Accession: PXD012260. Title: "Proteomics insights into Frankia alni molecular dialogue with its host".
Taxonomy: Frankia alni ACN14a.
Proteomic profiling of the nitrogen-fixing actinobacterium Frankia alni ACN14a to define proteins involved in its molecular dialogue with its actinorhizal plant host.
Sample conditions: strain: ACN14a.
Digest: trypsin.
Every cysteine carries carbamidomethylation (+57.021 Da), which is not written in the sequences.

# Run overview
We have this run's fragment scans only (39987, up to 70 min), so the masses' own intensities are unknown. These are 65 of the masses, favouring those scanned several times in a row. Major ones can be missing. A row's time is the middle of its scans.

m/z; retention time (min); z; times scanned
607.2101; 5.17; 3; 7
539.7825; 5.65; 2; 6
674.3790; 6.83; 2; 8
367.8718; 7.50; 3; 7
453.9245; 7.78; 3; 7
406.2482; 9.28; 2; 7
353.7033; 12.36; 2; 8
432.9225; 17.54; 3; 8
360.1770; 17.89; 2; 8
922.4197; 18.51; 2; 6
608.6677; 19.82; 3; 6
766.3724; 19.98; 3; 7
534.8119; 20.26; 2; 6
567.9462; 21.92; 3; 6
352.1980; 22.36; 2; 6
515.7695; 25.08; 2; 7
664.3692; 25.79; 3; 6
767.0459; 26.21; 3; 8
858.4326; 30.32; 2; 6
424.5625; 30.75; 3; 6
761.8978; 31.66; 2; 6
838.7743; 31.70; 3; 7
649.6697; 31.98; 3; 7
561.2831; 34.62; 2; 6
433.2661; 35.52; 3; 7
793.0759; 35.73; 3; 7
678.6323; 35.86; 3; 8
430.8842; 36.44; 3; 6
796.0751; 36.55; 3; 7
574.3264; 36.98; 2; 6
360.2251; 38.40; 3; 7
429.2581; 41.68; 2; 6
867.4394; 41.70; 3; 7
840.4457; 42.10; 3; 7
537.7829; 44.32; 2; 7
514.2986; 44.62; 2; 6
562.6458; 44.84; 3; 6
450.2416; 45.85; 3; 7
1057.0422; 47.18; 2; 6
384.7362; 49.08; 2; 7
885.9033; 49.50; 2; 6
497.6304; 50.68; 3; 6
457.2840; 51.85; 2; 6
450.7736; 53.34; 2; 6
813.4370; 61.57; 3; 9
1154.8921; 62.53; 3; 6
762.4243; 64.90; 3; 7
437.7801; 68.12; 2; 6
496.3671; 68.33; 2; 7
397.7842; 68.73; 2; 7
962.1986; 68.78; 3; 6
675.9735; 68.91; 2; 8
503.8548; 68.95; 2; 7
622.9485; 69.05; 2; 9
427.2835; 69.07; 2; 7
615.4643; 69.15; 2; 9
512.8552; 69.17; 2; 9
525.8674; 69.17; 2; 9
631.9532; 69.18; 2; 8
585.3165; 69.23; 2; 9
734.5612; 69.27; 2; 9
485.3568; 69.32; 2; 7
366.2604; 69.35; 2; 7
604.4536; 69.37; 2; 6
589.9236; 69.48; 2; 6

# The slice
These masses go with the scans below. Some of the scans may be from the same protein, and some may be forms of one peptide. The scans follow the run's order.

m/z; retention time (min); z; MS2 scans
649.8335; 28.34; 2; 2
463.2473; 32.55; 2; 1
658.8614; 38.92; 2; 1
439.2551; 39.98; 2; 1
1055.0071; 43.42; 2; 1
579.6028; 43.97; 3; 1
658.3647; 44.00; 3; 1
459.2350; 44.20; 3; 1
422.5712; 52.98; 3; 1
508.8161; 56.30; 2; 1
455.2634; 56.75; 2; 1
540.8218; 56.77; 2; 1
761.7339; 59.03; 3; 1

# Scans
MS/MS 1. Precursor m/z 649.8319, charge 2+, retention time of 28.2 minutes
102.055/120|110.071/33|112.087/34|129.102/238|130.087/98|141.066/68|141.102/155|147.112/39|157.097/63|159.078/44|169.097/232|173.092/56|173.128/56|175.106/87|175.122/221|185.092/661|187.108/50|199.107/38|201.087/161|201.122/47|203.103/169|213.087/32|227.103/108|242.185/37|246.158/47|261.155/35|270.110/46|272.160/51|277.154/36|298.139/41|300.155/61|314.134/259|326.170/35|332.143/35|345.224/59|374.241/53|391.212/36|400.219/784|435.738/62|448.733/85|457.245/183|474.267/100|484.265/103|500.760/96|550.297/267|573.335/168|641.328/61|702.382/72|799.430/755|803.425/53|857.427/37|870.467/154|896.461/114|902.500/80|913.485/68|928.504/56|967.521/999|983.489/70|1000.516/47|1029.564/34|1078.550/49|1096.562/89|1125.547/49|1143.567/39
Hits:
#1 TTEPAPEVEVAR (99%)
Fragment annotation: immonium E = 102.055, immonium R-NH3 = 112.087, int. PA-CO = 141.102, int. PA = 169.097, a2 = 175.106, y1 = 175.122, b2-H2O = 185.092, int. EP-CO = 199.107, b2 = 203.103, int. EP = 227.103, y2 = 246.158, int. EPA = 298.139, int. EVA = 300.155, b3-H2O = 314.134, int. PEV = 326.170, b3 = 332.143, y3 = 345.224, y7-H2O 2+ = 391.212, y7 2+ = 400.219, y8 2+ = 435.738, y4-NH3 = 457.245, y4 = 474.267, y9 2+ = 484.265, y5 = 573.335, y6 = 702.382, y7 = 799.430, y8 = 870.467, y9 = 967.521, y10-H2O = 1078.550, y10 = 1096.562

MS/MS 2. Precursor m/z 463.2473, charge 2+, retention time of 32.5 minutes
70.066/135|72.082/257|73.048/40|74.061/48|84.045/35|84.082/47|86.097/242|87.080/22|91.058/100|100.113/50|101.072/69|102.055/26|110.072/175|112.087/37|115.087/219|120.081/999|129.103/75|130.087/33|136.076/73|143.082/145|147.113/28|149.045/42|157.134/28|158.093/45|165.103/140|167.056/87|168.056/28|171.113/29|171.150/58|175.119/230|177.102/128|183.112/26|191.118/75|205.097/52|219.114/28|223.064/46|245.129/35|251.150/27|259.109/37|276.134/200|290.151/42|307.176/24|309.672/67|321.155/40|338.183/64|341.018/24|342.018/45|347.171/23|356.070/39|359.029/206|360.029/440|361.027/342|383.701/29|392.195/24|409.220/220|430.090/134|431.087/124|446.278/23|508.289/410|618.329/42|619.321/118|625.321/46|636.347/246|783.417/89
Hits:
#1 AAFQVAYR (99%)
Fragment annotation: immonium V = 72.082, immonium Q-NH3 = 84.045, immonium Q = 101.072, immonium R-NH3 = 112.087, a2 = 115.087, immonium F = 120.081, immonium Y = 136.076, b2 = 143.082, y1-NH3 = 158.093, int. VA = 171.113, y1 = 175.119, int. AF-CO = 191.118, int. AF = 219.114, int. FQ = 276.134, b3 = 290.151, y2-NH3 = 321.155, y2 = 338.183, int. AFQ = 347.171, y6-NH3 2+ = 383.701, y3-NH3 = 392.195, y3 = 409.220, y4 = 508.289, y5-NH3 = 619.321, y5 = 636.347, y6 = 783.417

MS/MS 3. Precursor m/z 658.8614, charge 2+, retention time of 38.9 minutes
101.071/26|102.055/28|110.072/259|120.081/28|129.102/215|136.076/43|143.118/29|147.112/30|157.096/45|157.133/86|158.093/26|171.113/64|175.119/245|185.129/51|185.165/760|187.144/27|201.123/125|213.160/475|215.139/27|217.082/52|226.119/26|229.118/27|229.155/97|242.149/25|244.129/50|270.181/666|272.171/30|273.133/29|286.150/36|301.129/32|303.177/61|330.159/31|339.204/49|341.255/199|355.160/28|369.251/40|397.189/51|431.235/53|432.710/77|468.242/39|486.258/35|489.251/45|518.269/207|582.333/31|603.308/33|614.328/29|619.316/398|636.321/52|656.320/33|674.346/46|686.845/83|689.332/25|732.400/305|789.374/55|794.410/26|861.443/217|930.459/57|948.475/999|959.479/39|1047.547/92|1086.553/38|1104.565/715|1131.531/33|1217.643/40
Hits:
#1 VLGVSELTSQQR (99%)
Fragment annotation: immonium Q = 101.071, immonium E = 102.055, int. GV-CO = 129.102, int. LG-CO = 143.118, int. GV = 157.096, y1-NH3 = 158.093, int. LG = 171.113, y1 = 175.119, a2 = 185.165, int. LT-CO = 187.144, b2 = 213.160, int. LT = 215.139, int. SE = 217.082, int. GVS-H2O = 226.119, int. GVS = 244.129, b3 = 270.181, y2-NH3 = 286.150, y2 = 303.177, a4 = 341.255, b4 = 369.251, y3 = 431.235, y4 = 518.269, y5 = 619.316, y6 = 732.400, y7 = 861.443, y8-H2O = 930.459, y8 = 948.475, y9 = 1047.547, y10-H2O = 1086.553, y10 = 1104.565, y11 = 1217.643

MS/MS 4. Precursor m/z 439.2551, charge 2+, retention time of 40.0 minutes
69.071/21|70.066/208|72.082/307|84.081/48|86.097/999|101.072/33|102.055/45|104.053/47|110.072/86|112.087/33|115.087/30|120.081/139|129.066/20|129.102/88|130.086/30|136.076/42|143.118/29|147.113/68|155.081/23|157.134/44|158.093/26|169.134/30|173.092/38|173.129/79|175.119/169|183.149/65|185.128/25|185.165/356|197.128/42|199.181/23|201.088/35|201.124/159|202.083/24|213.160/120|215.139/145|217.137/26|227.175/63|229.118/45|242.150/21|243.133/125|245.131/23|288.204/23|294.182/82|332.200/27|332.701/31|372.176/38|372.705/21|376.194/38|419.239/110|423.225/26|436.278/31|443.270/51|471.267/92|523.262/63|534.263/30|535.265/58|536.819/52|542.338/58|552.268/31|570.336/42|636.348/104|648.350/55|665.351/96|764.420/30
Hits:
#1 IVIEEFK (99%)
Fragment annotation: immonium V = 72.082, immonium K-NH3 = 84.081, immonium L/I = 86.097, immonium E = 102.055, immonium F = 120.081, y1-H2O = 129.102, y1-NH3 = 130.086, y1 = 147.113, a2 = 185.165, b2 = 213.160, int. IE-CO = 215.139, int. IE = 243.133, y2 = 294.182, int. IEE = 372.176, y3 = 423.225, y4 = 552.268, y5 = 665.351, y6 = 764.420

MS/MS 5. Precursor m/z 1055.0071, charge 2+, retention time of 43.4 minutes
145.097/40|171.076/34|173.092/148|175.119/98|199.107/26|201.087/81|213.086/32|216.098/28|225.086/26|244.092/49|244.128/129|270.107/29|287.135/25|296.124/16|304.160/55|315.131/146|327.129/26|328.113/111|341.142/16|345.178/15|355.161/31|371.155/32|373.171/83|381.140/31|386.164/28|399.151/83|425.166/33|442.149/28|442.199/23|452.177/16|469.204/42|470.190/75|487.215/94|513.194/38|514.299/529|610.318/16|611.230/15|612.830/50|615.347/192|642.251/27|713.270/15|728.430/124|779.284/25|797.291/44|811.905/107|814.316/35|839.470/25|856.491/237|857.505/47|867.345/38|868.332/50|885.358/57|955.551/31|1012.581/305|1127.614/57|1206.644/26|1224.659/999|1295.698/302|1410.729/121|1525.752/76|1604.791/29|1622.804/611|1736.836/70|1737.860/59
Hits:
#1 TAAENPDDAPDGVQLTPIER (99%)
Fragment annotation: a2 = 145.097, b2 = 173.092, y1 = 175.119, int. TP = 199.107, int. AE = 201.087, int. PD = 213.086, int. EN-CO = 216.098, int. EN = 244.092, b3 = 244.128, int. PDG = 270.107, y2-NH3 = 287.135, y2 = 304.160, int. AEN = 315.131, int. NPD = 327.129, int. PDD = 328.113, a4 = 345.178, b4-H2O = 355.161, b4 = 373.171, int. AAEN = 386.164, int. PDDA = 399.151, b5-H2O = 469.204, b5-NH3 = 470.190, b5 = 487.215, y4 = 514.299, int. PDGVQL = 610.318, int. PDDAPD = 611.230, y11 2+ = 612.830, y5 = 615.347, y6 = 728.430, b8-NH3 = 797.291, y15 2+ = 811.905, b8 = 814.316, y7-NH3 = 839.470, y7 = 856.491, b9-H2O = 867.345, b9-NH3 = 868.332, b9 = 885.358, y8 = 955.551, y9 = 1012.581, y10 = 1127.614, y11-H2O = 1206.644, y11 = 1224.659, y12 = 1295.698, y13 = 1410.729, y14 = 1525.752, y15-H2O = 1604.791, y15 = 1622.804, y16 = 1736.836

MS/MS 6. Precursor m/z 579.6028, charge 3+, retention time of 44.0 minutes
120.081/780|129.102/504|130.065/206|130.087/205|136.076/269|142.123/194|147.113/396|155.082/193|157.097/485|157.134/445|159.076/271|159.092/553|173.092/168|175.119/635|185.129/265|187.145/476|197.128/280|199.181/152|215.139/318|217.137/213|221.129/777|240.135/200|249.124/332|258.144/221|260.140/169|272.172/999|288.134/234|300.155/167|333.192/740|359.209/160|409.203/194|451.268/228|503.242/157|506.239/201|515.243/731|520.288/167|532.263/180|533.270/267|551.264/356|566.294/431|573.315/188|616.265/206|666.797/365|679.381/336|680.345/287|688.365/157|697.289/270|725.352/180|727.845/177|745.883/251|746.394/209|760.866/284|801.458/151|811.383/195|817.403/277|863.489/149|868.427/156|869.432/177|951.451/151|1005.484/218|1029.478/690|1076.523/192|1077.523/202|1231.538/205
Hits:
#1 VGTFTSDPDHFAEWK (99%)
Fragment annotation: immonium F = 120.081, a2 = 129.102, y1-NH3 = 130.087, y1 = 147.113, b2 = 157.097, immonium W = 159.092, b3-H2O = 240.135, b3 = 258.144, y2 = 333.192, y6 2+ = 409.203, y8-H2O 2+ = 506.239, y8 2+ = 515.243, y4 = 533.270, y11 2+ = 666.797, y5 = 680.345, y6 = 817.403, y8 = 1029.478, y10 = 1231.538

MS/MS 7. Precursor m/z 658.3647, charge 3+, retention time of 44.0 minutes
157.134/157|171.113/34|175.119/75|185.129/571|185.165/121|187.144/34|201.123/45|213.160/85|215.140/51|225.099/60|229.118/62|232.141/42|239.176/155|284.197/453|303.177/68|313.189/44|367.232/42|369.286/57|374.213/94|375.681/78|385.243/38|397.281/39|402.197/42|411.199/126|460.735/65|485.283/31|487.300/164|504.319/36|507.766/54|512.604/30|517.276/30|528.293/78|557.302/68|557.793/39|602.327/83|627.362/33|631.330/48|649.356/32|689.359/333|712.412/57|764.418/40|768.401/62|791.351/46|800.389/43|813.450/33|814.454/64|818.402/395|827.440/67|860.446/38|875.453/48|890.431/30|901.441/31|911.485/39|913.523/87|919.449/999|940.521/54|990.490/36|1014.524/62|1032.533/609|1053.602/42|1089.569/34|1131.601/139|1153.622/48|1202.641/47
Hits:
#1 SHSSTLHAVLLDALPNAAR (80%)
#2 other (20%)
Fragment annotation: y1 = 175.119, b2 = 225.099, b7 2+ = 375.681, b8-H2O 2+ = 402.197, b8 2+ = 411.199, b9 2+ = 460.735, b10 2+ = 517.276, y5 = 528.293, b12 2+ = 631.330, y7 = 712.412, y8 = 827.440, y9 = 940.521, y10 = 1053.602

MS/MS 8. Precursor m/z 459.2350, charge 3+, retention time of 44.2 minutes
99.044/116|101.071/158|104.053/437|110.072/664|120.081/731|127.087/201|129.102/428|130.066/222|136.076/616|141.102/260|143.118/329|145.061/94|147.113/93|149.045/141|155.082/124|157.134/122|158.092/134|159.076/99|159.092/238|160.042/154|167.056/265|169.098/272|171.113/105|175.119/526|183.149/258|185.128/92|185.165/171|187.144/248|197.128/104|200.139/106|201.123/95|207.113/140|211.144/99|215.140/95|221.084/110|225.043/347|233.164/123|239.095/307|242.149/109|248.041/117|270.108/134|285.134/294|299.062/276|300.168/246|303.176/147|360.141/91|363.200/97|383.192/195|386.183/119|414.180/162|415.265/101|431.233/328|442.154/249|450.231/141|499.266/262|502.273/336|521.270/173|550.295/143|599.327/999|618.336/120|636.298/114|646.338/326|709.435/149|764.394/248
Hits:
#1 HFTLFMPAQAGR (99%)
Fragment annotation: immonium Q = 101.071, immonium M = 104.053, immonium H = 110.072, immonium F = 120.081, y1-NH3 = 158.092, y1 = 175.119, b2 = 285.134, y6 2+ = 300.168, y3 = 303.176, b3 = 386.183, y4 = 431.233, b4 = 499.266, y5 = 502.273, y6 = 599.327, a5 = 618.336, b5 = 646.338
Apparently also in the isolation window: IFPAVDVDASSTR [z=3] - y3 = 363.200, y4 = 450.231, y5 = 521.270, y6 = 636.298

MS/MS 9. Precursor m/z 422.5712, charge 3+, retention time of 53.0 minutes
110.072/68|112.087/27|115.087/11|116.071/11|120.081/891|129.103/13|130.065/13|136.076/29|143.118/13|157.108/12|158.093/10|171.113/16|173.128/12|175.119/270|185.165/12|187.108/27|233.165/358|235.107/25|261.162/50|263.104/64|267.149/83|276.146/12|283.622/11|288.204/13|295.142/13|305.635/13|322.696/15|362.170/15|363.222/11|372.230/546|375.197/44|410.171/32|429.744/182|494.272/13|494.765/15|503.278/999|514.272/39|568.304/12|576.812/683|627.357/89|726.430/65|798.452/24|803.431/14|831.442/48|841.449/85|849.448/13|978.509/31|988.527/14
Hits:
#1 LFFDVLRAER (99%)
Fragment annotation: immonium R-NH3 = 112.087, immonium F = 120.081, y1-H2O = 157.108, y1-NH3 = 158.093, y1 = 175.119, a2 = 233.165, int. FD-CO = 235.107, b2 = 261.162, int. FD = 263.104, int. FF-CO = 267.149, int. FF = 295.142, y5 2+ = 322.696, int. FDV = 362.170, y6-H2O 2+ = 363.222, y6 2+ = 372.230, y3 = 375.197, int. FFD = 410.171, y7 2+ = 429.744, y8-H2O 2+ = 494.272, y8-NH3 2+ = 494.765, y8 2+ = 503.278, y4-NH3 = 514.272, y9-NH3 2+ = 568.304, y9 2+ = 576.812, y5-NH3 = 627.357, y6-NH3 = 726.430, y7-NH3 = 841.449, y8-NH3 = 988.527

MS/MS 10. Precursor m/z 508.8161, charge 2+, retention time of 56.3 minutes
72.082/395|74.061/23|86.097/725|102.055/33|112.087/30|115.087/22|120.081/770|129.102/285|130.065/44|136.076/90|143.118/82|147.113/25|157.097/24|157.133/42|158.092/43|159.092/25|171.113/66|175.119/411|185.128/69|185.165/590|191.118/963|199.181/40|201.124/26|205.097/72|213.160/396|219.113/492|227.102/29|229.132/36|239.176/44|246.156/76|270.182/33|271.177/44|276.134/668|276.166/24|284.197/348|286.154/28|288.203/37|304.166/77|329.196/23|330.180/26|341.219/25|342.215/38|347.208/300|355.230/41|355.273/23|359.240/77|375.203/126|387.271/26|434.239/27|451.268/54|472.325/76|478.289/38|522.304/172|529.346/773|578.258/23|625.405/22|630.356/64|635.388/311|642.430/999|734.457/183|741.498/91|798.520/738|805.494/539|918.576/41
Hits:
#1 AFGVIGLLAR (99%)
Fragment annotation: immonium V = 72.082, immonium L/I = 86.097, immonium R-NH3 = 112.087, immonium F = 120.081, int. GV-CO = 129.102, int. IG-CO = 143.118, int. GV = 157.097, int. LA-CO = 157.133, y1-NH3 = 158.092, int. IG = 171.113, y1 = 175.119, int. LA = 185.128, int. VI-CO = 185.165, a2 = 191.118, int. FG = 205.097, int. VI = 213.160, b2 = 219.113, y2-NH3 = 229.132, y2 = 246.156, int. GVI = 270.182, b3 = 276.134, int. IGL = 284.197, int. FGV = 304.166, y3-NH3 = 342.215, a4 = 347.208, y3 = 359.240, b4 = 375.203, y4 = 472.325, y5 = 529.346, y6-NH3 = 625.405, y6 = 642.430, y7 = 741.498, y8 = 798.520

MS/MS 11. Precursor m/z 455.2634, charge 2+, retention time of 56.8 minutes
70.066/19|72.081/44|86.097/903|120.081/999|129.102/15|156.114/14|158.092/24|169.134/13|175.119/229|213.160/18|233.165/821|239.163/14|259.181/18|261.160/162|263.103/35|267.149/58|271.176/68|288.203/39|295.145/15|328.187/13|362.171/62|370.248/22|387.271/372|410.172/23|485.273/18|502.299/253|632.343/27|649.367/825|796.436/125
Hits:
#1 LFFDVLR (99%)
Fragment annotation: immonium V = 72.081, immonium L/I = 86.097, immonium F = 120.081, y1-NH3 = 158.092, y1 = 175.119, int. VL = 213.160, a2 = 233.165, b2 = 261.160, int. FD = 263.103, int. FF-CO = 267.149, y2-NH3 = 271.176, y2 = 288.203, int. FF = 295.145, int. DVL = 328.187, int. FDV = 362.171, y3-NH3 = 370.248, y3 = 387.271, int. FFD = 410.172, y4-NH3 = 485.273, y4 = 502.299, y5-NH3 = 632.343, y5 = 649.367, y6 = 796.436

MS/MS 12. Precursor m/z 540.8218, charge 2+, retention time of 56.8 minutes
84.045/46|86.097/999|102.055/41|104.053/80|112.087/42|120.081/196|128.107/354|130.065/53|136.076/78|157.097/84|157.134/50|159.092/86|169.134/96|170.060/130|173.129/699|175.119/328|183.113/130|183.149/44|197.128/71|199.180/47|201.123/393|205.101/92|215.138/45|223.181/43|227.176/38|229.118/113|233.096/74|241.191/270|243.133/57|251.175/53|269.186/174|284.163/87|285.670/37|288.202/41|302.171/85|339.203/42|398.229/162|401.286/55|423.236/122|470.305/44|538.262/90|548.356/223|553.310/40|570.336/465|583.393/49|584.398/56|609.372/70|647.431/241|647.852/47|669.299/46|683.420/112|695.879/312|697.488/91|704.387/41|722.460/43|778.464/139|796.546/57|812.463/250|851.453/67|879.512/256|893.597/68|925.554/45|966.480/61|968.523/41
Hits:
#1 SLTMVFLIR selected as M+1 (99%)
Fragment annotation: immonium L/I = 86.097, immonium M = 104.053, immonium R-NH3 = 112.087, immonium F = 120.081, a2 = 173.129, y1 = 175.119, b2-H2O = 183.113, int. LT-H2O = 197.128, int. LI-CO = 199.180, b2 = 201.123, int. TM-CO = 205.101, int. LT = 215.138, int. LI = 227.176, int. TM = 233.096, b3-H2O = 284.163, y2 = 288.202, b3 = 302.171, y3 = 401.286, y4 = 548.356, y5 = 647.431, y6 = 778.464, y7 = 879.512

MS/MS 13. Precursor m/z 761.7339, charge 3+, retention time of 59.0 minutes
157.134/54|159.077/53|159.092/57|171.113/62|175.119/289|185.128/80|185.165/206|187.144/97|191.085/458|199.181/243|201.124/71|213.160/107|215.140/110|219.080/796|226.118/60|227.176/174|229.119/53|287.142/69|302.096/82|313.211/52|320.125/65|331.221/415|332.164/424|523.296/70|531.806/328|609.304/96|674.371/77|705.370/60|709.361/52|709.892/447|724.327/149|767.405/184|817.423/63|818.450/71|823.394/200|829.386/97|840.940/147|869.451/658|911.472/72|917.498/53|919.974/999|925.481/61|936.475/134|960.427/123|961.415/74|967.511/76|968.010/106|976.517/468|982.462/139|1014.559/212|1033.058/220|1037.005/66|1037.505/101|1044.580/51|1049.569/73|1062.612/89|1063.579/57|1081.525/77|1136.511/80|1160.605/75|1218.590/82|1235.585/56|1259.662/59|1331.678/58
Hits:
#1 SMLLTGFDAAVDQVIYLDRR (99%)
Fragment annotation: int. TG = 159.077, int. AV = 171.113, y1 = 175.119, int. VI-CO = 185.165, int. LT-CO = 187.144, a2 = 191.085, int. LL-CO = 199.181, int. LD-CO = 201.124, int. VI = 213.160, int. LT = 215.140, b2 = 219.080, int. LL = 227.176, int. LD = 229.119, y2-H2O = 313.211, int. GFD = 320.125, y2 = 331.221, b3 = 332.164, y8-NH3 2+ = 523.296, y8 2+ = 531.806, y11 2+ = 674.371, y5-NH3 = 705.370, y12 2+ = 709.892, y13 2+ = 767.405, y6-NH3 = 818.450, y14 2+ = 840.940, y15 2+ = 869.451, y16 2+ = 919.974, y17-H2O 2+ = 967.511, y17-NH3 2+ = 968.010, y17 2+ = 976.517, y18 2+ = 1033.058, y8 = 1062.612, y9-NH3 = 1160.605
Apparently also in the isolation window: DKDYIVTDGEVLIVDEFTGR [z=3] - y5 = 609.304, y6 = 724.327, y7 = 823.394, y8 = 936.475, y9 = 1049.569, b10 = 1136.511, b11 = 1235.585

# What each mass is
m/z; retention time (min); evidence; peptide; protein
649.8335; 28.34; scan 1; TTEPAPEVEVAR; Type I restriction enzyme endonuclease subunit (Q0RFV5)
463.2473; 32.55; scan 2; AAFQVAYR; Type I restriction enzyme endonuclease subunit (Q0RFV5)
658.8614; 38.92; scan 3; VLGVSELTSQQR; Type I restriction enzyme endonuclease subunit (Q0RFV5)
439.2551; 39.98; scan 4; IVIEEFK; Type I restriction enzyme endonuclease subunit (Q0RFV5)
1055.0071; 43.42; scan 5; TAAENPDDAPDGVQLTPIER; Type I restriction enzyme endonuclease subunit (Q0RFV5)
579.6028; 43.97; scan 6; VGTFTSDPDHFAEWK; Type I restriction enzyme endonuclease subunit (Q0RFV5)
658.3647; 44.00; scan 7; SHSSTLHAVLLDALPNAAR (uncertain); Type I restriction enzyme endonuclease subunit (Q0RFV5), if the peptide is right
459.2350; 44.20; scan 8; HFTLFMPAQAGR; Type I restriction enzyme endonuclease subunit (Q0RFV5)
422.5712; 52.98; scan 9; LFFDVLRAER; Type I restriction enzyme endonuclease subunit (Q0RFV5)
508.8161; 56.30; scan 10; AFGVIGLLAR; Type I restriction enzyme endonuclease subunit (Q0RFV5)
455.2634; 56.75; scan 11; LFFDVLR; Type I restriction enzyme endonuclease subunit (Q0RFV5)
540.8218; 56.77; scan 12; SLTMVFLIR selected as M+1; Type I restriction enzyme endonuclease subunit (Q0RFV5)
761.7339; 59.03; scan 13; SMLLTGFDAAVDQVIYLDRR; Type I restriction enzyme endonuclease subunit (Q0RFV5)

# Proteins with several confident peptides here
- Scans 1, 2, 3, 4, 5, 6, 8, 9, 10, 11, 12 and 13: 12 peptides of Type I restriction enzyme endonuclease subunit (FRAAL4994, Q0RFV5). These scans cover residues 230-268, 285-296, 345-353, 686-692, 718-737, 837-844, 868-877 and 996-1025 of its 1121 residues. Scan 7 may belong here too.